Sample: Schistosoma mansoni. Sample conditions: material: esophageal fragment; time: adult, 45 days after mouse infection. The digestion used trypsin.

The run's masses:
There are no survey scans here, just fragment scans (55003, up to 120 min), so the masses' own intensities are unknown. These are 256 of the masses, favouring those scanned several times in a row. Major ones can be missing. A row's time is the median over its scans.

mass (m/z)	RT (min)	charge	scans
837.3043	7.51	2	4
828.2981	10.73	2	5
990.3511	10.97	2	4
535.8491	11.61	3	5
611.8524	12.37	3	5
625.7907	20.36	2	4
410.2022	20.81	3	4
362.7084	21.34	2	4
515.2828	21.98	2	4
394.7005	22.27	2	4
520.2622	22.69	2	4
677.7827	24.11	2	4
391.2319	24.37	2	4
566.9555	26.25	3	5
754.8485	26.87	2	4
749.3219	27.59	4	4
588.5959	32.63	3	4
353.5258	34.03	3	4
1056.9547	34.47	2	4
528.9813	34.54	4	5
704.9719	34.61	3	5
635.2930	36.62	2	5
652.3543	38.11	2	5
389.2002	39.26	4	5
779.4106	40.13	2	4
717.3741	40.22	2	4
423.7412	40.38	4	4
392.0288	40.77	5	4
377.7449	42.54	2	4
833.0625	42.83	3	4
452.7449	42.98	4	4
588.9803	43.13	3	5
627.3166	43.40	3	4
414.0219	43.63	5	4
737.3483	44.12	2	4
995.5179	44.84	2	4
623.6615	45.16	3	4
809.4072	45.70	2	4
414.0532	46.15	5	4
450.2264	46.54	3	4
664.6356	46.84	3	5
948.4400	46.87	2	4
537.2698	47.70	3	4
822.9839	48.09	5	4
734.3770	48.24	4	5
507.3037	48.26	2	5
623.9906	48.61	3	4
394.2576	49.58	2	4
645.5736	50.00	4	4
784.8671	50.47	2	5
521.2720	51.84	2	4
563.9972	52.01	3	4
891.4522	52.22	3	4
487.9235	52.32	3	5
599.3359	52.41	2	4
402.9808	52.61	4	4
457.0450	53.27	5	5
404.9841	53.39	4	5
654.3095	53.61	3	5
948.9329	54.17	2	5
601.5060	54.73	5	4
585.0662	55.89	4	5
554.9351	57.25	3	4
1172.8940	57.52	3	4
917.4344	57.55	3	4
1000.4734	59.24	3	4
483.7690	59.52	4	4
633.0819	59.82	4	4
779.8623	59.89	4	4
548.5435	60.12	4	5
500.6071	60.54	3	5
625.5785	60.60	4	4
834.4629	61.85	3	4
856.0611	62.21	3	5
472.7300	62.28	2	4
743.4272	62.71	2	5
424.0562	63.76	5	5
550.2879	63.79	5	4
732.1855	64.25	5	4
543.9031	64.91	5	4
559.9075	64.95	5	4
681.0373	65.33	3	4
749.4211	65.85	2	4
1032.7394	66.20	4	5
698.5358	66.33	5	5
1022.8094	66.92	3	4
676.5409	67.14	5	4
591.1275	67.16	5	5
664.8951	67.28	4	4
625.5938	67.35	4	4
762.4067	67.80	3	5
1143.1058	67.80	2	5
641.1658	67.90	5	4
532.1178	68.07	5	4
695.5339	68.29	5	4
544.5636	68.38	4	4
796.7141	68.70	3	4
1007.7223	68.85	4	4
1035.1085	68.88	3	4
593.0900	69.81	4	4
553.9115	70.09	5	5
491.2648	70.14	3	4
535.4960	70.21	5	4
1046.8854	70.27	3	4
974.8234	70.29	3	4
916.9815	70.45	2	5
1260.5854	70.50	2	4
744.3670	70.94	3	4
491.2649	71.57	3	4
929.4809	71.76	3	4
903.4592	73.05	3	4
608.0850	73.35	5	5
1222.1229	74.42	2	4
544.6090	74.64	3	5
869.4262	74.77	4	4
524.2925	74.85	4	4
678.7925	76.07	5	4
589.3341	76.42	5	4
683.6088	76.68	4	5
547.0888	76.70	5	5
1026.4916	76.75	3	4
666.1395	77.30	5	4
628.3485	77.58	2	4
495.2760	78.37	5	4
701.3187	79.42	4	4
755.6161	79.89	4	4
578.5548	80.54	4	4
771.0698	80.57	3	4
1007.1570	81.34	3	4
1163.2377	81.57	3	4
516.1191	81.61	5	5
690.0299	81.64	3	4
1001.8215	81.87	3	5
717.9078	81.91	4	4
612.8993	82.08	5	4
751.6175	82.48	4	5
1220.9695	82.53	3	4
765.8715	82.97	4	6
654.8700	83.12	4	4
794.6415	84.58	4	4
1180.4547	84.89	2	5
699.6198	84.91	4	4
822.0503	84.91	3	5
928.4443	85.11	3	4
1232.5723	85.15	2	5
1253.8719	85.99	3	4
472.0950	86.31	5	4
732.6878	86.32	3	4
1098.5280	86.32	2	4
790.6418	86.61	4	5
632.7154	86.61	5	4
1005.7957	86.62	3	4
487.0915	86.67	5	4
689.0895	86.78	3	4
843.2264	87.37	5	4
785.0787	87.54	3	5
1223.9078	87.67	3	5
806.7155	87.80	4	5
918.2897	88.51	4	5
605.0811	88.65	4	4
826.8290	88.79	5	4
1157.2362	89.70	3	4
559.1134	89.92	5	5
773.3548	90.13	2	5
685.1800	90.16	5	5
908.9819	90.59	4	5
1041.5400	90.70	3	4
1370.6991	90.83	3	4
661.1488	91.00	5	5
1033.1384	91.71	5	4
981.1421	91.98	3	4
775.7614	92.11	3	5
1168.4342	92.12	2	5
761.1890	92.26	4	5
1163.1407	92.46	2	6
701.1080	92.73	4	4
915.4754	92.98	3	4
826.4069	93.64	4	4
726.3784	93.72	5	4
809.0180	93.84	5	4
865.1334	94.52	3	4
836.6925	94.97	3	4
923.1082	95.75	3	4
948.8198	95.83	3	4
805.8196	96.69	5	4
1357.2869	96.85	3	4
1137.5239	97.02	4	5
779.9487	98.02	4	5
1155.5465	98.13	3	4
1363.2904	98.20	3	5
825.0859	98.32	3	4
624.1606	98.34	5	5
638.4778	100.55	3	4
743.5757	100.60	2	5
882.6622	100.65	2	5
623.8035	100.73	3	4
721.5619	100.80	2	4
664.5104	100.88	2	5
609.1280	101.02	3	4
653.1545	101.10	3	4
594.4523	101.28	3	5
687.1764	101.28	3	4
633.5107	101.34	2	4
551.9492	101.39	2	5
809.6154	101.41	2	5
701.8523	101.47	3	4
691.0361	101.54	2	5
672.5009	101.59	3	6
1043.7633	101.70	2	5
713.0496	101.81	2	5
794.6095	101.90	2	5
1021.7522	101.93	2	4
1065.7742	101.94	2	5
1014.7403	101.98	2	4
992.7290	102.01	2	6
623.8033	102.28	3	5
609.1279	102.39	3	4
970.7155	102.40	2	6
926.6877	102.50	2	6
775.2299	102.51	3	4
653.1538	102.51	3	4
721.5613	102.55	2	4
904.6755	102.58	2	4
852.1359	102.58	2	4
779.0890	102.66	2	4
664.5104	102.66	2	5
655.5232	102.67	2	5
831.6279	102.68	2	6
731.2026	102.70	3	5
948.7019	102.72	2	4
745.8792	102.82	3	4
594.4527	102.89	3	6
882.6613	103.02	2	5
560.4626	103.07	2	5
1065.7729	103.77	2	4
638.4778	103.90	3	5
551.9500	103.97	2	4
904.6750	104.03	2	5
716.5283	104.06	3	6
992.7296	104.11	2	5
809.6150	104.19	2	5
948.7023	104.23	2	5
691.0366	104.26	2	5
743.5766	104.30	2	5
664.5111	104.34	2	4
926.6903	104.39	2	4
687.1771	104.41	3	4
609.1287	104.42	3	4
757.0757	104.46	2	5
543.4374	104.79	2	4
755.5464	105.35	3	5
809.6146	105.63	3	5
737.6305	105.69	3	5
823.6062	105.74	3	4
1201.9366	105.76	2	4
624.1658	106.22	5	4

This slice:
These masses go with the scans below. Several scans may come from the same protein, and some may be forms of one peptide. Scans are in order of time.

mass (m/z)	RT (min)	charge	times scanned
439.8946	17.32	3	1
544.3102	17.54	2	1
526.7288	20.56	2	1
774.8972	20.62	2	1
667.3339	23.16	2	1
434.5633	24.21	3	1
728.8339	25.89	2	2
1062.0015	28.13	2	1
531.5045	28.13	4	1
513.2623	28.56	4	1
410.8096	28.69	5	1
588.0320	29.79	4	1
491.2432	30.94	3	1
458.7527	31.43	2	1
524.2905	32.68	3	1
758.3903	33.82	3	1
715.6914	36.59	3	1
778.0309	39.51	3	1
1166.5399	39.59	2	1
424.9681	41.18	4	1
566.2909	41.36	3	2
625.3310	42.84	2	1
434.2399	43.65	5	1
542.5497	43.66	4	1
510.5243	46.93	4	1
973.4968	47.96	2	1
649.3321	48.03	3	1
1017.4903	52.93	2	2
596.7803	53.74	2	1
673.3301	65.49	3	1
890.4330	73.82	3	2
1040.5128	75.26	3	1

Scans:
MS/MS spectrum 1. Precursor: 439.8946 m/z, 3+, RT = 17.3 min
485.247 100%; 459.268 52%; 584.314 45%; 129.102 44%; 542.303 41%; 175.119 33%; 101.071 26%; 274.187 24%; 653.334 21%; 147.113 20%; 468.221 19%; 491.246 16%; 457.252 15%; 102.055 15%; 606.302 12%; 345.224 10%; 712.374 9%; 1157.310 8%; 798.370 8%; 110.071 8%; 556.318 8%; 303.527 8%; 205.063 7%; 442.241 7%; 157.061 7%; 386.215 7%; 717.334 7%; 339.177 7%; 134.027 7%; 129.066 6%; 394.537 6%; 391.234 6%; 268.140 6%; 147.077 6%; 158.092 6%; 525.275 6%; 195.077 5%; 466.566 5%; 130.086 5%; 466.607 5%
Marked peaks:
mz,ion
175.119,y(1)
274.187,y(2)
345.224,y(3)
459.268,y(4)
606.302,y(5)
485.247,b(4)
584.314,b(5)
712.374,b(6)
158.092,y(1)-NH3
442.241,y(4)-NH3
542.303,y(5)-CH4SO
717.334,y(6)-NH3
268.140,b(2)-NH3
339.177,b(3)-NH3
468.221,b(4)-NH3
101.071,a(1)
457.252,a(4)
556.318,a(5)
102.055,imm. E
Suggested sequence: QRAEVQM(ox)NAVR
P(correct): 0.99

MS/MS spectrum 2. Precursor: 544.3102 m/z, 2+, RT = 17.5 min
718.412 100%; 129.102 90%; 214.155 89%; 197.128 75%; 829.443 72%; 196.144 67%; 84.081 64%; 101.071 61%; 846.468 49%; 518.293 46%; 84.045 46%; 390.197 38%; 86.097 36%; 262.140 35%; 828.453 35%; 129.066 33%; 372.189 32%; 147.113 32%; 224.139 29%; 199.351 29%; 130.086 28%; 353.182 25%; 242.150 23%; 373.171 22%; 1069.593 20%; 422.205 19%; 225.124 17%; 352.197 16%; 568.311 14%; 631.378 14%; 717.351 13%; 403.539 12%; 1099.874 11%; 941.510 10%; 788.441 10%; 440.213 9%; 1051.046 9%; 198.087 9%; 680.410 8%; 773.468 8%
Marked peaks:
mz,ion
147.113,y(1)
262.140,y(2)
390.197,y(3)
518.293,y(4)
631.378,y(5)
718.412,y(6)
846.468,y(7)
242.150,b(2)
941.510,b(8)
129.102,y(1)-H2O
130.086,y(1)-NH3
372.189,y(3)-H2O
373.171,y(3)-NH3
828.453,y(7)-H2O
829.443,y(7)-NH3
224.139,b(2)-H2O
225.124,b(2)-NH3
352.197,b(3)-H2O
353.182,b(3)-NH3
440.213,b(4)-NH3
680.410,b(6)-H2O
101.071,a(1)
214.155,a(2)
84.045,imm. Q-NH3
84.081,imm. K-NH3
86.097,imm. L/I
Suggested sequence: QIQSLKQDK
P(correct): 0.99

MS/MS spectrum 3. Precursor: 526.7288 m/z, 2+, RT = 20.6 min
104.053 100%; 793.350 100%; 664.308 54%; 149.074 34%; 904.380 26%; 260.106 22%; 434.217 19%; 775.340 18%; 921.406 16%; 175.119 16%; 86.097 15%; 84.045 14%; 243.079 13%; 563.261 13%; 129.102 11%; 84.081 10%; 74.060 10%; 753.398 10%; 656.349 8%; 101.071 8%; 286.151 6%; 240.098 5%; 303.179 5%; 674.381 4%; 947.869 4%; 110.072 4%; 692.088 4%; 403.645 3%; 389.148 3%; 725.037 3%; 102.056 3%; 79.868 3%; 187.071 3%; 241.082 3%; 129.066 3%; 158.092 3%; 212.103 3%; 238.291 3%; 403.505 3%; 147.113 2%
Marked peaks:
mz,ion
175.119,y(1)
303.179,y(2)
434.217,y(3)
563.261,y(4)
664.308,y(5)
793.350,y(6)
921.406,y(7)
260.106,b(2)
389.148,b(3)
158.092,y(1)-NH3
286.151,y(2)-NH3
775.340,y(6)-H2O
904.380,y(7)-NH3
243.079,b(2)-NH3
74.060,imm. T
84.045,imm. E-H2O
101.071,imm. Q
102.056,imm. E
104.053,imm. M
Suggested sequence: MQETEMQR
P(correct): 0.99

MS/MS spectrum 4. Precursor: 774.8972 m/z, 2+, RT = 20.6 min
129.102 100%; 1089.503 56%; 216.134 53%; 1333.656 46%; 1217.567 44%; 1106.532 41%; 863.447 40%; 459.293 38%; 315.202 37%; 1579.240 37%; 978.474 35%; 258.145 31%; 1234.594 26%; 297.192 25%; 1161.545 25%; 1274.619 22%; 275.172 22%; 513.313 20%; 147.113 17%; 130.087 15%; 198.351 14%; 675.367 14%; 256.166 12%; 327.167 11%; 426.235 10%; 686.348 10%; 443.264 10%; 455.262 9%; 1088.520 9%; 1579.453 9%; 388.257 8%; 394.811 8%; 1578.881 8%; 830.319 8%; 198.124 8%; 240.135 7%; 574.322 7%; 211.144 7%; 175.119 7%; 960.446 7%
Marked peaks:
mz,ion
147.113,y(1)
275.172,y(2)
388.257,y(3)
459.293,y(4)
574.322,y(5)
675.367,y(6)
863.447,y(8)
978.474,y(9)
1106.532,y(10)
1234.594,y(11)
1333.656,y(12)
216.134,b(2)
315.202,b(3)
443.264,b(4)
686.348,b(6)
1161.545,b(11)
1274.619,b(12)
129.102,y(1)-H2O
130.087,y(1)-NH3
258.145,y(2)-NH3
1088.520,y(10)-H2O
1089.503,y(10)-NH3
1217.567,y(11)-NH3
198.124,b(2)-H2O
297.192,b(3)-H2O
426.235,b(4)-NH3
Suggested sequence: SKVQQDSTTDALQK
P(correct): 0.99

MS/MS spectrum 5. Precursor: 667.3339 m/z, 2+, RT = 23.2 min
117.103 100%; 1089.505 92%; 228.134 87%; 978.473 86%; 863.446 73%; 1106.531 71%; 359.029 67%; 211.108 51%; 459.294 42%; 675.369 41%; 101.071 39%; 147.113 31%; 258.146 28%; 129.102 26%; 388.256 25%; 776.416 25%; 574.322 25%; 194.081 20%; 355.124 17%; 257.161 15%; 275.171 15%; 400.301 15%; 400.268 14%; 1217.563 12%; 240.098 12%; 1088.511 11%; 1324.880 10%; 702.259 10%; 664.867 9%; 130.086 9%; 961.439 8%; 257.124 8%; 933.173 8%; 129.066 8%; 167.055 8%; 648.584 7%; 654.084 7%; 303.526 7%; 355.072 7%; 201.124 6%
Relative to scan 4, the neutral mass is about 215.13 Da lighter. The peaks in common include scan 4's y(2), y(3), y(4), y(5), y(6), y(8), y(9) and y(10). Moved by the same mass: scan 4's b(4) to 228.134 (b(2) here).
Marked peaks:
mz,ion
147.113,y(1)
275.171,y(2)
388.256,y(3)
459.294,y(4)
574.322,y(5)
675.369,y(6)
776.416,y(7)
863.446,y(8)
978.473,y(9)
1106.531,y(10)
228.134,b(2)
129.102,y(1)-H2O
130.086,y(1)-NH3
257.161,y(2)-H2O
258.146,y(2)-NH3
961.439,y(9)-NH3
1088.511,y(10)-H2O
1089.505,y(10)-NH3
1217.563,y(11)-NH3
211.108,b(2)-NH3
257.124,int. QQ
101.071,imm. Q
Suggested sequence: VQQDSTTDALQK
P(correct): 0.99

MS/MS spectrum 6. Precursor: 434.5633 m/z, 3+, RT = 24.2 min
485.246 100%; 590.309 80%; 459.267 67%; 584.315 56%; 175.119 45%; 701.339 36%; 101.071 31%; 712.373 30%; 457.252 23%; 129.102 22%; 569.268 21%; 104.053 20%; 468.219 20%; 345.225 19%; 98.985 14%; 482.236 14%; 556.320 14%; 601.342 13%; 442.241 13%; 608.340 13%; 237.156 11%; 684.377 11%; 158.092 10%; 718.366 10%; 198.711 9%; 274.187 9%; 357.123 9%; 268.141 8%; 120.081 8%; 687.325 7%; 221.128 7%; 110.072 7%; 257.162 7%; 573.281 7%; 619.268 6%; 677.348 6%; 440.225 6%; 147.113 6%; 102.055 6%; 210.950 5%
Compared with scan 1, the neutral mass is about 15.99 Da lighter. The peaks in common include scan 1's b(4), b(5), b(6), y(1), y(2), y(3) and y(4). Shifted by that mass: scan 1's y(5) to 590.309.
Marked peaks:
mz,ion
175.119,y(1)
274.187,y(2)
345.225,y(3)
459.267,y(4)
590.309,y(5)
718.366,y(6)
485.246,b(4)
584.315,b(5)
712.373,b(6)
158.092,y(1)-NH3
257.162,y(2)-NH3
442.241,y(4)-NH3
573.281,y(5)-NH3
701.339,y(6)-NH3
268.141,b(2)-NH3
468.219,b(4)-NH3
101.071,a(1)
457.252,a(4)
556.320,a(5)
684.377,a(6)
102.055,imm. E
104.053,imm. M
Suggested sequence: QRAEVQMNAVR
P(correct): 0.99

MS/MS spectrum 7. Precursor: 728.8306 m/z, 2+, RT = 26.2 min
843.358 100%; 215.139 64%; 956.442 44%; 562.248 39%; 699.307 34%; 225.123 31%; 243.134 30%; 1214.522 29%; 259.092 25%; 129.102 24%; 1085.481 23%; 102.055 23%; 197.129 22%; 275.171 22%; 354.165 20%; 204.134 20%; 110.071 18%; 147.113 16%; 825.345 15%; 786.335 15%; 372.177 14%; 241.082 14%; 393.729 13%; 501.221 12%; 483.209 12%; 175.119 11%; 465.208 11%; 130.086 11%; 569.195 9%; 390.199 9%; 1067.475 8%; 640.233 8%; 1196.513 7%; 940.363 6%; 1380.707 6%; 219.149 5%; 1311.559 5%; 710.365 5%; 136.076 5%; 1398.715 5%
Marked peaks:
mz,ion
147.113,y(1)
204.134,y(2)
275.171,y(3)
390.199,y(4)
562.248,y(6)
699.307,y(7)
786.335,y(8)
843.358,y(9)
956.442,y(10)
1085.481,y(11)
1214.522,y(12)
243.134,b(2)
372.177,b(3)
501.221,b(4)
129.102,y(1)-H2O
130.086,y(1)-NH3
825.345,y(9)-H2O
1196.513,y(12)-H2O
225.123,b(2)-H2O
354.165,b(3)-H2O
483.209,b(4)-H2O
102.055,a(1)
215.139,a(2)
241.082,int. EE-H2O
259.092,int. EE
110.071,imm. H
Suggested sequence: ELEELGSHGDDAGK
P(correct): 0.99

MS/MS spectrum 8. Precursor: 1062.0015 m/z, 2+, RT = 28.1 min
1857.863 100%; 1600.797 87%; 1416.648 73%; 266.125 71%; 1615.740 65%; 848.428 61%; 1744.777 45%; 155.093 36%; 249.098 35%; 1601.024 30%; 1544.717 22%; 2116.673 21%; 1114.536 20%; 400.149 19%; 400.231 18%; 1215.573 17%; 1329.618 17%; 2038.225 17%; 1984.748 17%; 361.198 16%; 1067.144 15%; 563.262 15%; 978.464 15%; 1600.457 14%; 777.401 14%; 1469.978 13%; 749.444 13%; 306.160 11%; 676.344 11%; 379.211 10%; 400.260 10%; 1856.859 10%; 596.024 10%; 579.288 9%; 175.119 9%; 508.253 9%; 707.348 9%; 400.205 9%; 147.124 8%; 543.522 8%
Marked peaks:
mz,ion
175.119,y(1)
306.160,y(2)
563.262,y(4)
676.344,y(5)
777.401,y(6)
848.428,y(7)
1114.536,y(9)
1215.573,y(10)
1329.618,y(11)
1416.648,y(12)
1544.717,y(13)
1615.740,y(14)
1744.777,y(15)
1857.863,y(16)
266.125,b(2)
379.211,b(3)
508.253,b(4)
579.288,b(5)
707.348,b(6)
249.098,b(2)-NH3
361.198,b(3)-H2O
Suggested sequence: HQLEAQSNTHEATIQEMR
P(correct): 0.99

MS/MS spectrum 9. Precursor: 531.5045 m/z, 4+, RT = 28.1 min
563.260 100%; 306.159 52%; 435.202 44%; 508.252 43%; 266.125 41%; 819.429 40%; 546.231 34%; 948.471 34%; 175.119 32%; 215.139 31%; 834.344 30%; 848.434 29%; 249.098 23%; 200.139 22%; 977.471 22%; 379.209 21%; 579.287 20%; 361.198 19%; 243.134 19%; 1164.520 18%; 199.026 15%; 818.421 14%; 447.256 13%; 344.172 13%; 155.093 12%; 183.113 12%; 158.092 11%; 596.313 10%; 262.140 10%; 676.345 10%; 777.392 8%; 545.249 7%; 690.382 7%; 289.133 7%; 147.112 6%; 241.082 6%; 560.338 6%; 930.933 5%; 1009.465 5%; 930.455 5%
The same neutral mass as scan 8, at another charge and at about the same time. Shared peaks include scan 8's b(4), b(5), y(1), y(2), y(4), y(5), y(6) and y(7).
Marked peaks:
mz,ion
175.119,y(1)
306.159,y(2)
435.202,y(3)
563.260,y(4)
676.345,y(5)
777.392,y(6)
848.434,y(7)
977.471,y(8)
266.125,b(2)
379.209,b(3)
508.252,b(4)
579.287,b(5)
1009.465,b(9)
158.092,y(1)-NH3
289.133,y(2)-NH3
545.249,y(4)-H2O
546.231,y(4)-NH3
249.098,b(2)-NH3
361.198,b(3)-H2O
215.139,int. TI
243.134,int. LE
Suggested sequence: HQLEAQSNTHEATIQEMR
P(correct): 0.99

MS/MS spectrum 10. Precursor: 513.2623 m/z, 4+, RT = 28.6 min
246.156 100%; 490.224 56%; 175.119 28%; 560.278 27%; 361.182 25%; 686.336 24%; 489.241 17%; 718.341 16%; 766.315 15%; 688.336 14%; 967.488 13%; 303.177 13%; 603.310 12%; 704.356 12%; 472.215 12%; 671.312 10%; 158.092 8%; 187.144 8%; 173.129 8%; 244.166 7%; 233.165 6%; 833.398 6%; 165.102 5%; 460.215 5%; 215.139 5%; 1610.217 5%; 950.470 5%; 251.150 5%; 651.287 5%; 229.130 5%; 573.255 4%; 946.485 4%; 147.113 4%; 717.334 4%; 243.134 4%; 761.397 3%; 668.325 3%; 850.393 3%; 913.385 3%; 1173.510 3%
Marked peaks:
mz,ion
175.119,y(1)
246.156,y(2)
361.182,y(3)
490.224,y(4)
603.310,y(5)
704.356,y(6)
833.398,y(7)
946.485,y(8)
967.488,b(8)
158.092,y(1)-NH3
229.130,y(2)-NH3
472.215,y(4)-H2O
187.144,int. TL-CO
215.139,int. TL
243.134,int. LE
251.150,int. HL
Suggested sequence: KKVEEDTHHLETLEDAR
P(correct): 0.99
Further peaks fit a co-eluting peptide: KDAEELYQAGEQR (3+), giving y(2) 303.177, y(4) 489.241, y(5) 560.278, b(5) 573.255, b(6) 686.336, y(6) 688.336

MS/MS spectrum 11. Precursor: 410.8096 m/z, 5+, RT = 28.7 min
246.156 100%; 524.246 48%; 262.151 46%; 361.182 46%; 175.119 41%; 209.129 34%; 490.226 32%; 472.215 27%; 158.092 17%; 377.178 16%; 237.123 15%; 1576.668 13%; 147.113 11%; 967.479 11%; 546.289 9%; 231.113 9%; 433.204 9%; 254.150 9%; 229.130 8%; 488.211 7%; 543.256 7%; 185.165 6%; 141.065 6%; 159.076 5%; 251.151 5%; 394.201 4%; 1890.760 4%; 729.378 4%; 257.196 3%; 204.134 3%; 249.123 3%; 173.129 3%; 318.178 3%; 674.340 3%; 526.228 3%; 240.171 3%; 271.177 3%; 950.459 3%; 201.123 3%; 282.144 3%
Same neutral mass as scan 10, at another charge and at about the same time. Shared peaks include that scan's b(8), y(1), y(2), y(3) and y(4).
Marked peaks:
mz,ion
175.119,y(1)
246.156,y(2)
361.182,y(3)
490.226,y(4)
257.196,b(2)
729.378,b(6)
967.479,b(8)
158.092,y(1)-NH3
229.130,y(2)-NH3
472.215,y(4)-H2O
240.171,b(2)-NH3
950.459,b(8)-NH3
251.151,int. HL
Suggested sequence: KKVEEDTHHLETLEDAR
P(correct): 0.90

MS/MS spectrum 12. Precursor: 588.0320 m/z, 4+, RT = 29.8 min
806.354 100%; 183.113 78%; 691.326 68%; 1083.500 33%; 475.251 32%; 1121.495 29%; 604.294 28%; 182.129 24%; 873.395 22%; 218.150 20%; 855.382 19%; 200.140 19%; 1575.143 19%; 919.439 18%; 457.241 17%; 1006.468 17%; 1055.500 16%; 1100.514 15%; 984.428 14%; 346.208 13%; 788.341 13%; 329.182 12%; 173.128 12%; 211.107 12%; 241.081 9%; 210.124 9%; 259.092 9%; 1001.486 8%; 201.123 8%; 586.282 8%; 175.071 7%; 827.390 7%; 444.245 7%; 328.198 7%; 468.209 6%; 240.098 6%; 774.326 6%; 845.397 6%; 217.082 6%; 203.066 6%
Marked peaks:
mz,ion
218.150,y(2)
346.208,y(3)
475.251,y(4)
604.294,y(5)
691.326,y(6)
806.354,y(7)
919.439,y(8)
1006.468,y(9)
1121.495,y(10)
1100.514,b(9)
201.123,y(2)-NH3
328.198,y(3)-H2O
457.241,y(4)-H2O
586.282,y(5)-H2O
788.341,y(7)-H2O
210.124,b(2)-H2O
211.107,b(2)-NH3
468.209,b(4)-H2O
984.428,b(8)-NH3
1083.500,b(9)-NH3
200.140,a(2)
329.182,a(3)
175.071,int. DS-CO
203.066,int. DS
217.082,int. SE
241.081,int. EE-H2O
259.092,int. EE
444.245,int. TVKD
Suggested sequence: QVEEERETVKDSLDSEEQAK
P(correct): 0.99

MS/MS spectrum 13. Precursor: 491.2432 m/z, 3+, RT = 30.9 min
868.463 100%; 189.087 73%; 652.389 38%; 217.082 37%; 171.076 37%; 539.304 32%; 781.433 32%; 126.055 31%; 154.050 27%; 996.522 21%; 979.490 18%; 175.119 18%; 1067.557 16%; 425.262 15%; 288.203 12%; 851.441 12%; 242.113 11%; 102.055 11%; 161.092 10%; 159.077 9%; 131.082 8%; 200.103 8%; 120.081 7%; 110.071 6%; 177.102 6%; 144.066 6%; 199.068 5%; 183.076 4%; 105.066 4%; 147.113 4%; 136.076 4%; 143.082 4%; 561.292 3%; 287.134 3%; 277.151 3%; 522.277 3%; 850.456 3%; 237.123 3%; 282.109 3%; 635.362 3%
Marked peaks:
mz,ion
175.119,y(1)
288.203,y(2)
425.262,y(3)
539.304,y(4)
652.389,y(5)
781.433,y(6)
868.463,y(7)
996.522,y(8)
1067.557,y(9)
217.082,b(2)
522.277,y(4)-NH3
635.362,y(5)-NH3
850.456,y(7)-H2O
851.441,y(7)-NH3
979.490,y(8)-NH3
189.087,a(2)
131.082,int. SA-CO
159.077,int. SA
200.103,int. AQ
287.134,int. SAQ
102.055,imm. E
110.071,imm. H
Suggested sequence: SETSAQSELNHLR
P(correct): 0.99

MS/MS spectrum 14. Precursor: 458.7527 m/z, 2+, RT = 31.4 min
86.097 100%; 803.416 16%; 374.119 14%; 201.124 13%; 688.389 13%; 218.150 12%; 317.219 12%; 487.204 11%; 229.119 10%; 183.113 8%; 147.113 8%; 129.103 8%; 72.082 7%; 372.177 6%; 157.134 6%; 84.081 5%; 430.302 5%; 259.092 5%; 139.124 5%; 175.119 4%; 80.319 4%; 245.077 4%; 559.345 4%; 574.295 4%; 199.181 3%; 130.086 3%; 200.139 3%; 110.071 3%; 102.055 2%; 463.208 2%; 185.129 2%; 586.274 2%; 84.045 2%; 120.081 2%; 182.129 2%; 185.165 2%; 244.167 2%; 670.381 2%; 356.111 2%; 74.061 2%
Marked peaks:
mz,ion
147.113,y(1)
218.150,y(2)
317.219,y(3)
430.302,y(4)
559.345,y(5)
688.389,y(6)
803.416,y(7)
229.119,b(2)
487.204,b(4)
129.103,y(1)-H2O
130.086,y(1)-NH3
200.139,y(2)-H2O
670.381,y(6)-H2O
201.124,a(2)
245.077,int. DE
259.092,int. EE
356.111,int. DEE-H2O
372.177,int. EEI
374.119,int. DEE
72.082,imm. V
84.045,imm. E-H2O
84.081,imm. K-NH3
86.097,imm. L/I
102.055,imm. E
Suggested sequence: LDEEIVAK
P(correct): 0.99

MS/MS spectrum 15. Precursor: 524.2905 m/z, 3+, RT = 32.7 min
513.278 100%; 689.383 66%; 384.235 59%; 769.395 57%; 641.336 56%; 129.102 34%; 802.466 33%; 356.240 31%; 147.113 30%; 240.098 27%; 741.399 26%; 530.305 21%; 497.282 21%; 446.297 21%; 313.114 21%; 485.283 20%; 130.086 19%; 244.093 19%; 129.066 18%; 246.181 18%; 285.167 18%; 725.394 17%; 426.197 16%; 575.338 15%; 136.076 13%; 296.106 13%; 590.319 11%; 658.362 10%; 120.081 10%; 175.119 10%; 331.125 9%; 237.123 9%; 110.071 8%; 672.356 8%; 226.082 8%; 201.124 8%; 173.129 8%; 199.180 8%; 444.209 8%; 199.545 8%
Marked peaks:
mz,ion
147.113,y(1)
246.181,y(2)
446.297,y(4)
575.338,y(5)
689.383,y(6)
802.466,y(7)
285.167,b(2)
384.235,b(3)
513.278,b(4)
641.336,b(5)
769.395,b(6)
129.102,y(1)-H2O
130.086,y(1)-NH3
672.356,y(6)-NH3
356.240,a(3)
485.283,a(4)
741.399,a(6)
173.129,int. SL-CO
201.124,int. SL
226.082,int. NE-H2O
244.093,int. NE
313.114,int. NES-H2O
331.125,int. NES
444.209,int. LNES
Suggested sequence: RQVEQQLNESLVK
P(correct): 0.99

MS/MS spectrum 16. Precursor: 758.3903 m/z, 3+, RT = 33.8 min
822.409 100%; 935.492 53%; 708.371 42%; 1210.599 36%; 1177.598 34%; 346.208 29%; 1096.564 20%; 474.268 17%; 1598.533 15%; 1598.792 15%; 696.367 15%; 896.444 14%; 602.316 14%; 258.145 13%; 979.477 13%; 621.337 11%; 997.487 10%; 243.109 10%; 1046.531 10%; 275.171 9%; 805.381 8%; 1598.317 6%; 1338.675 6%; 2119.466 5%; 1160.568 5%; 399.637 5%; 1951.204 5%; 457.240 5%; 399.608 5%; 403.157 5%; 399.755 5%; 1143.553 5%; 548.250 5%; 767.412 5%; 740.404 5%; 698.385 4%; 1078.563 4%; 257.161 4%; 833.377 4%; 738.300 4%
Marked peaks:
mz,ion
275.171,y(2)
346.208,y(3)
474.268,y(4)
621.337,y(5)
708.371,y(6)
822.409,y(7)
935.492,y(8)
1177.598,y(10)
696.367,b(6)
767.412,b(7)
896.444,b(8)
997.487,b(9)
1096.564,b(10)
1210.599,b(11)
1338.675,b(12)
257.161,y(2)-H2O
258.145,y(2)-NH3
457.240,y(4)-NH3
805.381,y(7)-NH3
1046.531,y(9)-NH3
1160.568,y(10)-NH3
979.477,b(9)-H2O
1078.563,b(10)-H2O
243.109,int. NQ
Suggested sequence: KLESTHAETVNQLNSFQAQK
P(correct): 0.99

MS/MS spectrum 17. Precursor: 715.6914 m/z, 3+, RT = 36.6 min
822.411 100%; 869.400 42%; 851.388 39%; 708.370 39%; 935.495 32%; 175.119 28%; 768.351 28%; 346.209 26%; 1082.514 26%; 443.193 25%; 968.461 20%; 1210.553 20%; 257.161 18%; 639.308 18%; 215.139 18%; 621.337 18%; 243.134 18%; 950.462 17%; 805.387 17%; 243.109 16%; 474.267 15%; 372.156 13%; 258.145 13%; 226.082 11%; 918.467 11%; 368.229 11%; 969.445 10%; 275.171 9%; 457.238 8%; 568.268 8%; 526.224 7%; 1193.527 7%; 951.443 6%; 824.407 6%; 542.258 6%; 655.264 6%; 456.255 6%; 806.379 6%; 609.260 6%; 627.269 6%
Compared with scan 16, this peptide measures about 128.10 Da lighter. The peaks in common include scan 16's y(2), y(3), y(4), y(5), y(6), y(7) and y(8). Shifted by that mass: scan 16's b(6) to 568.268 (b(5) here), b(7) to 639.308 (b(6) here), b(8) to 768.351 (b(7) here), b(9) to 869.400 (b(8) here), b(10) to 968.461 (b(9) here).
Marked peaks:
mz,ion
275.171,y(2)
346.209,y(3)
474.267,y(4)
621.337,y(5)
708.370,y(6)
822.411,y(7)
935.495,y(8)
243.134,b(2)
568.268,b(5)
639.308,b(6)
768.351,b(7)
869.400,b(8)
968.461,b(9)
1082.514,b(10)
257.161,y(2)-H2O
258.145,y(2)-NH3
456.255,y(4)-H2O
457.238,y(4)-NH3
805.387,y(7)-NH3
918.467,y(8)-NH3
851.388,b(8)-H2O
950.462,b(9)-H2O
215.139,a(2)
243.109,int. NQ
Suggested sequence: LESTHAETVNQLNSFQAQK
P(correct): 0.99

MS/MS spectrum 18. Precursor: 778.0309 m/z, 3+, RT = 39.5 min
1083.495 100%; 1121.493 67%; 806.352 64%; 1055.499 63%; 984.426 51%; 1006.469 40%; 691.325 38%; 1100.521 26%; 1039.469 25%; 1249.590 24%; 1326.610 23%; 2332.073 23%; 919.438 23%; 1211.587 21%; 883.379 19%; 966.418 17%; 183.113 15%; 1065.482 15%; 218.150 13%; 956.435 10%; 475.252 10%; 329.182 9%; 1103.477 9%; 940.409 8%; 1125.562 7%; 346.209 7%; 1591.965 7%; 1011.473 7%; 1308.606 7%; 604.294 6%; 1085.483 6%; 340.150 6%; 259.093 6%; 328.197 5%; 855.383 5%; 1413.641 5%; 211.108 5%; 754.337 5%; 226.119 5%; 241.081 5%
Relative to scan 12, this peptide measures about 17.03 Da lighter. Recurring here: scan 12's y(3), y(4), y(5), y(6), y(7), y(8), y(9) and y(10). Moved by the same mass: scan 12's b(9) to 1083.495.
Marked peaks:
mz,ion
218.150,y(2)
346.209,y(3)
475.252,y(4)
604.294,y(5)
691.325,y(6)
806.352,y(7)
919.438,y(8)
1006.469,y(9)
1121.493,y(10)
1249.590,y(11)
211.108,b(2)
340.150,b(3)
754.337,b(6)
883.379,b(7)
984.426,b(8)
1083.495,b(9)
1211.587,b(10)
1326.610,b(11)
1413.641,b(12)
328.197,y(3)-H2O
329.182,y(3)-NH3
1103.477,y(10)-H2O
966.418,b(8)-H2O
1065.482,b(9)-H2O
1308.606,b(11)-H2O
183.113,a(2)
855.383,a(7)
956.435,a(8)
1055.499,a(9)
2332.073,precursor
241.081,int. EE-H2O
259.093,int. EE
Suggested sequence: (pyro)-QVEEERETVKDSLDSEEQAK
P(correct): 0.99

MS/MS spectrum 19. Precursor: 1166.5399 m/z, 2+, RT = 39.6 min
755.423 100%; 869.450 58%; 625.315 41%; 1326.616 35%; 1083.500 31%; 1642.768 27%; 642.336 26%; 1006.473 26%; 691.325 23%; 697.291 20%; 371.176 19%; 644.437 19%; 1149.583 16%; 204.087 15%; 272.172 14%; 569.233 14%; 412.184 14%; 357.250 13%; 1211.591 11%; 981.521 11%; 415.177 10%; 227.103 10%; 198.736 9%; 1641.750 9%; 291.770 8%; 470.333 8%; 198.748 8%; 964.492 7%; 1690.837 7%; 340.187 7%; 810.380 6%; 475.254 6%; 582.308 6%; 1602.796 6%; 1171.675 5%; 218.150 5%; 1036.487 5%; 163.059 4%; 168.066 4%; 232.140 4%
The same neutral mass as scan 18, in a different charge state and at about the same time. Recurring here: that scan's b(9), b(10), b(11), y(2), y(4), y(6) and y(9).
Marked peaks:
mz,ion
218.150,y(2)
475.254,y(4)
691.325,y(6)
1006.473,y(9)
1083.500,b(9)
1211.591,b(10)
1326.616,b(11)
1641.750,b(14)
Suggested sequence: (pyro)-QVEEERETVKDSLDSEEQAK
P(correct): 0.90

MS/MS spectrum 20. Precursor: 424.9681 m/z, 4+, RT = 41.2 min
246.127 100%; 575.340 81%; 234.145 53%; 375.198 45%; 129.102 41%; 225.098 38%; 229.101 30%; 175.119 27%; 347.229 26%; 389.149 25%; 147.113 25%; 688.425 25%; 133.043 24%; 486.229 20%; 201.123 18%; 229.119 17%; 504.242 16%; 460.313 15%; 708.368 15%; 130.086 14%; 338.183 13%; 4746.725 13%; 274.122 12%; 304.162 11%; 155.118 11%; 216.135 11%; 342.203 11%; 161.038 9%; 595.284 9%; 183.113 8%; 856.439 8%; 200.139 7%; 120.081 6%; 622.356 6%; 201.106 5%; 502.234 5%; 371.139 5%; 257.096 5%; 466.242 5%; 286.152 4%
Marked peaks:
mz,ion
175.119,y(1)
304.162,y(2)
375.198,y(3)
504.242,y(4)
225.098,b(2)
338.183,b(3)
466.242,b(4)
595.284,b(5)
708.368,b(6)
286.152,y(2)-H2O
486.229,y(4)-H2O
Suggested sequence: SHIQELKEDLEAER
P(correct): 0.99

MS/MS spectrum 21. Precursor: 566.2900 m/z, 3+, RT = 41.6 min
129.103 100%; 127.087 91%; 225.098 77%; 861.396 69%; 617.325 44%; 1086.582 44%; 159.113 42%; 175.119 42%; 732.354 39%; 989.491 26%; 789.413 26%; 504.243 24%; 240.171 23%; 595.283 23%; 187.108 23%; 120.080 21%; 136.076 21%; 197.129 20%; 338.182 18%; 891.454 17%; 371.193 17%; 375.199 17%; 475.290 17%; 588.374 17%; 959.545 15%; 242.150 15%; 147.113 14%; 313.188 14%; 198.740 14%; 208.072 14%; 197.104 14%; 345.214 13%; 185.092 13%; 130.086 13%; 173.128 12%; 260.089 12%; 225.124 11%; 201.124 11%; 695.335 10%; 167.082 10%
Same neutral mass as scan 20, in a different charge state and at about the same time. The peaks in common include that scan's b(2), b(3), b(5), y(1), y(3) and y(4).
Marked peaks:
mz,ion
175.119,y(1)
375.199,y(3)
504.243,y(4)
617.325,y(5)
732.354,y(6)
861.396,y(7)
989.491,y(8)
225.098,b(2)
338.182,b(3)
595.283,b(5)
197.104,a(2)
371.193,int. IQE
Suggested sequence: SHIQELKEDLEAER
P(correct): 0.99

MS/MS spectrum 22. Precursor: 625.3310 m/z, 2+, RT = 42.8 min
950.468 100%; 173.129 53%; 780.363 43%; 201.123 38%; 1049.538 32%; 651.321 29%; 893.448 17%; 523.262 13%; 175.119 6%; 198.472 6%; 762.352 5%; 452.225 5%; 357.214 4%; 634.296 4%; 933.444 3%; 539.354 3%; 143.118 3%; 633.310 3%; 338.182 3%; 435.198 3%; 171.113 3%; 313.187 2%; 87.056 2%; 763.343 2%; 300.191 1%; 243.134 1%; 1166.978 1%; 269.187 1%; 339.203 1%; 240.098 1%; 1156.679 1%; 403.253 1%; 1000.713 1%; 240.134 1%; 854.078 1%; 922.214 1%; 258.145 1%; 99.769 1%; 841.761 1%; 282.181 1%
Marked peaks:
mz,ion
175.119,y(1)
338.182,y(2)
452.225,y(3)
523.262,y(4)
651.321,y(5)
780.363,y(6)
893.448,y(7)
950.468,y(8)
1049.538,y(9)
201.123,b(2)
300.191,b(3)
357.214,b(4)
435.198,y(3)-NH3
634.296,y(5)-NH3
762.352,y(6)-H2O
763.343,y(6)-NH3
933.444,y(8)-NH3
282.181,b(3)-H2O
339.203,b(4)-H2O
173.129,a(2)
143.118,int. GL-CO
171.113,int. GL
243.134,int. LE
87.056,imm. N
Suggested sequence: SLVGLEQANYR
P(correct): 0.99

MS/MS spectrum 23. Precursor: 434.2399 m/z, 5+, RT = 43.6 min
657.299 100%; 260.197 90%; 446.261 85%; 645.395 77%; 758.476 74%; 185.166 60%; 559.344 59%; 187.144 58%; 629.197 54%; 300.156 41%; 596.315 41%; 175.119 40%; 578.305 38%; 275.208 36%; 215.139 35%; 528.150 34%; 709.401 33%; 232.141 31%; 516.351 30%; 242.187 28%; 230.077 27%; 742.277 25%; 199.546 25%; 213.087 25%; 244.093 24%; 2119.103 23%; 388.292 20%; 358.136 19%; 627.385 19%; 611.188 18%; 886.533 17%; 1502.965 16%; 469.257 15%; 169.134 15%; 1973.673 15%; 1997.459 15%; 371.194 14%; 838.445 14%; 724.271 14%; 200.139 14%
Marked peaks:
mz,ion
275.208,y(2)
388.292,y(3)
516.351,y(4)
645.395,y(5)
758.476,y(6)
886.533,y(7)
596.315,b(6)
709.401,b(7)
838.445,b(8)
627.385,y(5)-H2O
578.305,b(6)-H2O
358.136,int. NDQ
371.194,int. QIE
Suggested sequence: KSHAATLETLNDQIEQLKK
P(correct): 0.99

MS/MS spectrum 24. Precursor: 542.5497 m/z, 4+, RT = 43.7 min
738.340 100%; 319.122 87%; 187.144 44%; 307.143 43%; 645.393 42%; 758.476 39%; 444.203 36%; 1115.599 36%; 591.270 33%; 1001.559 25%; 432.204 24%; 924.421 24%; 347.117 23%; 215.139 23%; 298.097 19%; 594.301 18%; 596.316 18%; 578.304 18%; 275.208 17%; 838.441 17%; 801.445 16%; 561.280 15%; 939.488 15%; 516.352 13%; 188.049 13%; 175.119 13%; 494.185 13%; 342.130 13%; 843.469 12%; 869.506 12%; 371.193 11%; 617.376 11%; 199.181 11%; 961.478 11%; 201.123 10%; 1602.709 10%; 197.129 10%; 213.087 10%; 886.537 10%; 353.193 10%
The same neutral mass as scan 23, at another charge and at about the same time. The peaks in common include scan 23's b(6), b(8), y(2), y(4), y(5), y(6) and y(7).
Marked peaks:
mz,ion
275.208,y(2)
516.352,y(4)
645.393,y(5)
758.476,y(6)
886.537,y(7)
1001.559,y(8)
1115.599,y(9)
353.193,b(3)
596.316,b(6)
838.441,b(8)
939.488,b(9)
869.506,y(7)-NH3
578.304,b(6)-H2O
371.193,int. QIE
Suggested sequence: KSHAATLETLNDQIEQLKK
P(correct): 0.99

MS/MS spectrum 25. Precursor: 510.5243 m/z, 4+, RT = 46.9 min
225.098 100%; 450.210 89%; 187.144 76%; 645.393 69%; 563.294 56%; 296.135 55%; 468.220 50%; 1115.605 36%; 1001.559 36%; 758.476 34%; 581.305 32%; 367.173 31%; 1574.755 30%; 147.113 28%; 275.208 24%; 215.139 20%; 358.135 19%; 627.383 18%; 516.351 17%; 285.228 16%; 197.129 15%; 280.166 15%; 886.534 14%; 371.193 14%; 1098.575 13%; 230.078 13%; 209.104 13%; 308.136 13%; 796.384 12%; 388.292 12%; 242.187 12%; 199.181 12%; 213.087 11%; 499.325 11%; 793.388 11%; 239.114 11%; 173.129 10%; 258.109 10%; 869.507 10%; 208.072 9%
Compared with scan 23, the neutral mass is about 128.10 Da lighter. The peaks in common include scan 23's y(2), y(3), y(4), y(5), y(6) and y(7). Shifted by that mass: scan 23's b(6) to 468.220 (b(5) here), b(7) to 581.305 (b(6) here).
Marked peaks:
mz,ion
147.113,y(1)
275.208,y(2)
388.292,y(3)
516.351,y(4)
645.393,y(5)
758.476,y(6)
886.534,y(7)
1001.559,y(8)
1115.605,y(9)
225.098,b(2)
296.135,b(3)
367.173,b(4)
468.220,b(5)
581.305,b(6)
499.325,y(4)-NH3
627.383,y(5)-H2O
869.507,y(7)-NH3
1098.575,y(9)-NH3
450.210,b(5)-H2O
563.294,b(6)-H2O
793.388,b(8)-H2O
187.144,int. TL-CO
197.129,int. TL-H2O
209.104,int. HA
215.139,int. TL
230.078,int. ND
242.187,int. LK
258.109,int. EQ
358.135,int. NDQ
371.193,int. QIE
Suggested sequence: SHAATLETLNDQIEQLKK
P(correct): 0.99

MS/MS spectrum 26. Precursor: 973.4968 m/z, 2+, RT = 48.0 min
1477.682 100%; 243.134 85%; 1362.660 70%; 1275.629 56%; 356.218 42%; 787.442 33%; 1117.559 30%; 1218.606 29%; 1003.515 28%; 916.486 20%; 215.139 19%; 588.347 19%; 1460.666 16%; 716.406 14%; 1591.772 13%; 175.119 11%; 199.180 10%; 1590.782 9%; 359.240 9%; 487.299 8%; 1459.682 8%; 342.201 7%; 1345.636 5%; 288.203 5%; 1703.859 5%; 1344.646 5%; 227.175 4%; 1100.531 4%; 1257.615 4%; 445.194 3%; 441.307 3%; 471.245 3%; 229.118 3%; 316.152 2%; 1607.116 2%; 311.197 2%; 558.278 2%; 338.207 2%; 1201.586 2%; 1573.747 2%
Marked peaks:
mz,ion
175.119,y(1)
288.203,y(2)
359.240,y(3)
487.299,y(4)
588.347,y(5)
716.406,y(6)
787.442,y(7)
916.486,y(8)
1003.515,y(9)
1117.559,y(10)
1218.606,y(11)
1275.629,y(12)
1362.660,y(13)
1477.682,y(14)
1590.782,y(15)
1703.859,y(16)
243.134,b(2)
356.218,b(3)
1459.682,b(14)
1100.531,y(10)-NH3
1201.586,y(11)-NH3
1257.615,y(12)-H2O
1344.646,y(13)-H2O
1345.636,y(13)-NH3
1460.666,y(14)-NH3
1573.747,y(15)-NH3
338.207,b(3)-H2O
215.139,a(2)
199.180,int. LI-CO
227.175,int. LI
229.118,int. ID
316.152,int. IDS
342.201,int. LID
471.245,int. ELID
Suggested sequence: LELIDSGTNSEAQTQALR
P(correct): 0.99

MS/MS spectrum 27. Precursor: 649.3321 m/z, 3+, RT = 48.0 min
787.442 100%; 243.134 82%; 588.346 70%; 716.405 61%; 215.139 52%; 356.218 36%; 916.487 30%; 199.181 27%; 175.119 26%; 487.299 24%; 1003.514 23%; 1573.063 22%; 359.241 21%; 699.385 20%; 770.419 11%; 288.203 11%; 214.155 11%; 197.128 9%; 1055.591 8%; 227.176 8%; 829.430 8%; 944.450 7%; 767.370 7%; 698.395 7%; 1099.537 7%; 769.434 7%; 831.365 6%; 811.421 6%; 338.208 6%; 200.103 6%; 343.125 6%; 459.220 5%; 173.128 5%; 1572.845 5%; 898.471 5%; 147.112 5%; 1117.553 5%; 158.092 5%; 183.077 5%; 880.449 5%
The same neutral mass as scan 26, in a different charge state and at about the same time. The peaks in common include that scan's y(3), y(4), y(5), y(6), y(7), y(8), y(9) and y(10).
Marked peaks:
mz,ion
175.119,y(1)
288.203,y(2)
359.241,y(3)
487.299,y(4)
588.346,y(5)
716.405,y(6)
787.442,y(7)
916.487,y(8)
1003.514,y(9)
1117.553,y(10)
243.134,b(2)
356.218,b(3)
829.430,b(8)
158.092,y(1)-NH3
698.395,y(6)-H2O
699.385,y(6)-NH3
769.434,y(7)-H2O
770.419,y(7)-NH3
898.471,y(8)-H2O
338.208,b(3)-H2O
811.421,b(8)-H2O
215.139,a(2)
199.181,int. LI-CO
200.103,int. AQ
227.176,int. LI
Suggested sequence: LELIDSGTNSEAQTQALR
P(correct): 0.99

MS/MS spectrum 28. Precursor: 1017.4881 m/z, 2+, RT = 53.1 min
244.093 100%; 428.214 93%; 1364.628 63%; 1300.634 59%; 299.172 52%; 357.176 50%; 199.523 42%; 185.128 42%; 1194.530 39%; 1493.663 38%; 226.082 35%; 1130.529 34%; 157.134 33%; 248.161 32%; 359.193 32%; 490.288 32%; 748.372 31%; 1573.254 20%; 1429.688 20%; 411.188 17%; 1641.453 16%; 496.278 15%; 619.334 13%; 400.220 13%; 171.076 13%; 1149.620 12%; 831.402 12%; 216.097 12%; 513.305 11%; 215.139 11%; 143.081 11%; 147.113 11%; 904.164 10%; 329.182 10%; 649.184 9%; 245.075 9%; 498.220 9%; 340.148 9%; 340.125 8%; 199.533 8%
Marked peaks:
mz,ion
147.113,y(1)
248.161,y(2)
490.288,y(4)
619.334,y(5)
748.372,y(6)
1194.530,y(10)
1364.628,y(12)
185.128,b(2)
299.172,b(3)
428.214,b(4)
359.193,y(3)-H2O
1130.529,y(10)-CH4SO
1300.634,y(12)-CH4SO
1429.688,y(13)-CH4SO
411.188,b(4)-NH3
157.134,a(2)
400.220,a(4)
216.097,int. NE-CO
226.082,int. NE-H2O
244.093,int. NE
357.176,int. LNE
Suggested sequence: ALNEIEGLNNAM(ox)EEIETK
P(correct): 0.99

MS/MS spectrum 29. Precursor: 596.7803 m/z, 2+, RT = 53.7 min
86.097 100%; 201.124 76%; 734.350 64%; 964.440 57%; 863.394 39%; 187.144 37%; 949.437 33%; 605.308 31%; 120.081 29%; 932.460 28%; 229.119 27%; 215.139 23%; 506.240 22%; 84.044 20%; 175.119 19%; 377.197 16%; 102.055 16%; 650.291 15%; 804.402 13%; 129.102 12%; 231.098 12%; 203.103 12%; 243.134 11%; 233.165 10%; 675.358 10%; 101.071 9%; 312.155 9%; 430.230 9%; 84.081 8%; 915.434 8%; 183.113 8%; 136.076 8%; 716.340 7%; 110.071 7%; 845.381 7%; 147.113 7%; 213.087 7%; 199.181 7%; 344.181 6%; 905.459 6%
Marked peaks:
mz,ion
175.119,y(1)
377.197,y(3)
506.240,y(4)
605.308,y(5)
734.350,y(6)
863.394,y(7)
964.440,y(8)
229.119,b(2)
716.340,y(6)-H2O
845.381,y(7)-H2O
312.155,b(3)-H2O
201.124,a(2)
187.144,int. LT-CO
203.103,int. TE-CO
213.087,int. TE-H2O
215.139,int. LT
231.098,int. TE
344.181,int. LTE
84.044,imm. E-H2O
86.097,imm. L/I
102.055,imm. E
Suggested sequence: DLTEEVEAMR
P(correct): 0.99

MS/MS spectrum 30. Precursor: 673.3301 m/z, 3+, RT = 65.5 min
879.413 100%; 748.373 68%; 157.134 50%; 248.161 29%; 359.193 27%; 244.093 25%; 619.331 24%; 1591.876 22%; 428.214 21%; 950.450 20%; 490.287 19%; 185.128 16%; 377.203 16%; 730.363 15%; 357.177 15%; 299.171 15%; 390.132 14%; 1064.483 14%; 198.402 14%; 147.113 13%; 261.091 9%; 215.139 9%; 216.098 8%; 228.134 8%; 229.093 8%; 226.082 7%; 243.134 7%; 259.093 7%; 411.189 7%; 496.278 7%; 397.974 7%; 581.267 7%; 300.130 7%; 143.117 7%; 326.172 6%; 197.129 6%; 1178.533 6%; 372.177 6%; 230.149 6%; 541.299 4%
Against scan 28, this peptide measures about 15.99 Da lighter. Shared peaks include scan 28's b(2), b(3), b(4), y(1), y(2), y(4), y(5) and y(6). Moved by the same mass: that scan's y(10) to 1178.533.
Marked peaks:
mz,ion
147.113,y(1)
248.161,y(2)
377.203,y(3)
490.287,y(4)
619.331,y(5)
748.373,y(6)
879.413,y(7)
950.450,y(8)
1064.483,y(9)
1178.533,y(10)
185.128,b(2)
299.171,b(3)
428.214,b(4)
541.299,b(5)
230.149,y(2)-H2O
359.193,y(3)-H2O
730.363,y(6)-H2O
411.189,b(4)-NH3
157.134,a(2)
215.139,int. EI-CO
216.098,int. NE-CO
226.082,int. NE-H2O
228.134,int. LN
229.093,int. NN
243.134,int. EI
244.093,int. NE
259.093,int. EE
261.091,int. ME
300.130,int. NNA
357.177,int. LNE
372.177,int. EIE
390.132,int. MEE
Suggested sequence: ALNEIEGLNNAMEEIETK
P(correct): 0.99

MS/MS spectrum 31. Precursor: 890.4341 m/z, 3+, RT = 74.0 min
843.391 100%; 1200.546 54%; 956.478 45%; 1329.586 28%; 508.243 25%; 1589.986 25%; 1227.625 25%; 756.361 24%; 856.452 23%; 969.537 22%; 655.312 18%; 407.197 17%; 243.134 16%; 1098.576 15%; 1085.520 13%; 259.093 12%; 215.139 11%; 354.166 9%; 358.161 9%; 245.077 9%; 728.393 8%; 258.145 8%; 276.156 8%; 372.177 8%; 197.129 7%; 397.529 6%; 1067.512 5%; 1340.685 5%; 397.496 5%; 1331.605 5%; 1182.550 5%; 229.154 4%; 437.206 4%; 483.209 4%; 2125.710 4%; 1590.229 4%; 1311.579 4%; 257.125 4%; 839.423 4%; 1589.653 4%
Marked peaks:
mz,ion
276.156,y(2)
407.197,y(3)
508.243,y(4)
655.312,y(5)
756.361,y(6)
843.391,y(7)
956.478,y(8)
1085.520,y(9)
1200.546,y(10)
1329.586,y(11)
728.393,b(6)
856.452,b(7)
969.537,b(8)
1098.576,b(9)
1227.625,b(10)
258.145,y(2)-H2O
1067.512,y(9)-H2O
1311.579,y(11)-H2O
839.423,b(7)-NH3
215.139,int. IE-CO
243.134,int. IE
245.077,int. ED
257.125,int. QQ
259.093,int. EE
354.166,int. IEE-H2O
358.161,int. LED
372.177,int. IEE
437.206,int. STFT
Suggested sequence: LKETQQQIEELEDEISTFTMEK
P(correct): 0.98

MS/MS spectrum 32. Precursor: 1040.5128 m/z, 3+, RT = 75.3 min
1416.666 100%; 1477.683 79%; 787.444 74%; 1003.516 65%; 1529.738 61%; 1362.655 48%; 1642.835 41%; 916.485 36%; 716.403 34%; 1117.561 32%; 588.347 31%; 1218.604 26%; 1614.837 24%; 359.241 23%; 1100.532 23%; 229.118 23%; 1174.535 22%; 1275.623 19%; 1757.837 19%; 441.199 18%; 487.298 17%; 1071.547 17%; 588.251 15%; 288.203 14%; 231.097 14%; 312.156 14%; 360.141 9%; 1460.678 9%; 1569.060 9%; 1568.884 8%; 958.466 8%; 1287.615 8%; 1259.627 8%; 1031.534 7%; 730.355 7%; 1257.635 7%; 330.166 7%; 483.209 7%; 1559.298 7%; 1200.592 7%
Against scan 26, this peptide measures about 1173.54 Da heavier. Recurring here: scan 26's y(7), y(8), y(9), y(10), y(11), y(12), y(13) and y(14). Moved by the same mass: that scan's b(2) to 1416.666 (b(12) here), b(3) to 1529.738 (b(13) here).
Marked peaks:
mz,ion
288.203,y(2)
359.241,y(3)
487.298,y(4)
588.347,y(5)
716.403,y(6)
787.444,y(7)
916.485,y(8)
1003.516,y(9)
1117.561,y(10)
1218.604,y(11)
1275.623,y(12)
1362.655,y(13)
1477.683,y(14)
229.118,b(2)
330.166,b(3)
588.251,b(5)
1174.535,b(10)
1287.615,b(11)
1416.666,b(12)
1529.738,b(13)
1642.835,b(14)
1100.532,y(10)-NH3
1200.592,y(11)-H2O
1460.678,y(14)-NH3
312.156,b(3)-H2O
441.199,b(4)-H2O
1259.627,a(11)
1614.837,a(14)
231.097,int. TE
360.141,int. TEE
Suggested sequence: DLTEEVEAMRLELIDSGTNSEAQTQALR
P(correct): 0.99

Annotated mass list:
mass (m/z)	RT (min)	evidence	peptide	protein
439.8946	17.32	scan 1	QRAEVQM(ox)NAVR	Paramyosin (A0A3Q0KFC9)
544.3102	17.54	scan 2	QIQSLKQDK	Paramyosin (A0A3Q0KFC9)
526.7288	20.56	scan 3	MQETEMQR	Paramyosin (A0A3Q0KFC9)
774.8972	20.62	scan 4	SKVQQDSTTDALQK	Paramyosin (A0A3Q0KFC9)
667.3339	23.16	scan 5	VQQDSTTDALQK	Paramyosin (A0A3Q0KFC9)
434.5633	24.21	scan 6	QRAEVQMNAVR	Paramyosin (A0A3Q0KFC9)
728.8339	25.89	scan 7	ELEELGSHGDDAGK	Paramyosin (A0A3Q0KFC9)
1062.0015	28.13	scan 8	HQLEAQSNTHEATIQEMR	Paramyosin (A0A3Q0KFC9)
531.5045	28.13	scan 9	HQLEAQSNTHEATIQEMR	Paramyosin (A0A3Q0KFC9)
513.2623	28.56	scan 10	KKVEEDTHHLETLEDAR	Paramyosin (A0A3Q0KFC9)
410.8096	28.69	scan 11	KKVEEDTHHLETLEDAR	Paramyosin (A0A3Q0KFC9)
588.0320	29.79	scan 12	QVEEERETVKDSLDSEEQAK	Paramyosin (A0A3Q0KFC9)
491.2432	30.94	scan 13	SETSAQSELNHLR	Paramyosin (A0A3Q0KFC9)
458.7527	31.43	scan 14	LDEEIVAK	Paramyosin (A0A3Q0KFC9)
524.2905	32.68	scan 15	RQVEQQLNESLVK	Paramyosin (A0A3Q0KFC9)
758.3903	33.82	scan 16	KLESTHAETVNQLNSFQAQK	Paramyosin (A0A3Q0KFC9)
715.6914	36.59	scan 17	LESTHAETVNQLNSFQAQK	Paramyosin (A0A3Q0KFC9)
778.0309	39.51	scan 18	(pyro)-QVEEERETVKDSLDSEEQAK	Paramyosin (A0A3Q0KFC9)
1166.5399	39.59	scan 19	(pyro)-QVEEERETVKDSLDSEEQAK	Paramyosin (A0A3Q0KFC9)
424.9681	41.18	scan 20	SHIQELKEDLEAER	Paramyosin (A0A3Q0KFC9)
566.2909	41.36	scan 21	SHIQELKEDLEAER	Paramyosin (A0A3Q0KFC9)
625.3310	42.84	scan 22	SLVGLEQANYR	Paramyosin (A0A3Q0KFC9)
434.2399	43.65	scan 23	KSHAATLETLNDQIEQLKK	Paramyosin (A0A3Q0KFC9)
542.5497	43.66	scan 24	KSHAATLETLNDQIEQLKK	Paramyosin (A0A3Q0KFC9)
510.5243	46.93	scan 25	SHAATLETLNDQIEQLKK	Paramyosin (A0A3Q0KFC9)
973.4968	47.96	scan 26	LELIDSGTNSEAQTQALR	Paramyosin (A0A3Q0KFC9)
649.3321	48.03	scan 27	LELIDSGTNSEAQTQALR	Paramyosin (A0A3Q0KFC9)
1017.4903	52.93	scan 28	ALNEIEGLNNAM(ox)EEIETK	Paramyosin (A0A3Q0KFC9)
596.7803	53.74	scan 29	DLTEEVEAMR	Paramyosin (A0A3Q0KFC9)
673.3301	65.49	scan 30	ALNEIEGLNNAMEEIETK	Paramyosin (A0A3Q0KFC9)
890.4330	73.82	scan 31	LKETQQQIEELEDEISTFTMEK	Paramyosin (A0A3Q0KFC9)
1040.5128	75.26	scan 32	DLTEEVEAMRLELIDSGTNSEAQTQALR	Paramyosin (A0A3Q0KFC9)

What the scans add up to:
- Scans 1, 2, 3, 4, 5, 6, 7, 8, 9, 10, 11, 12, 13, 14, 15, 16, 17, 18, 19, 20, 21, 22, 23, 24, 25, 26, 27, 28, 29, 30, 31 and 32: 23 peptides of Paramyosin (A0A3Q0KFC9). These scans cover residues 1104-1111, 1123-1136, 1148-1175, 1186-1222, 1230-1252, 1260-1280, 1290-1307, 1314-1326, 1345-1364, 1383-1399, 1457-1476, 1517-1541 and 1546-1578 of its 1994 residues.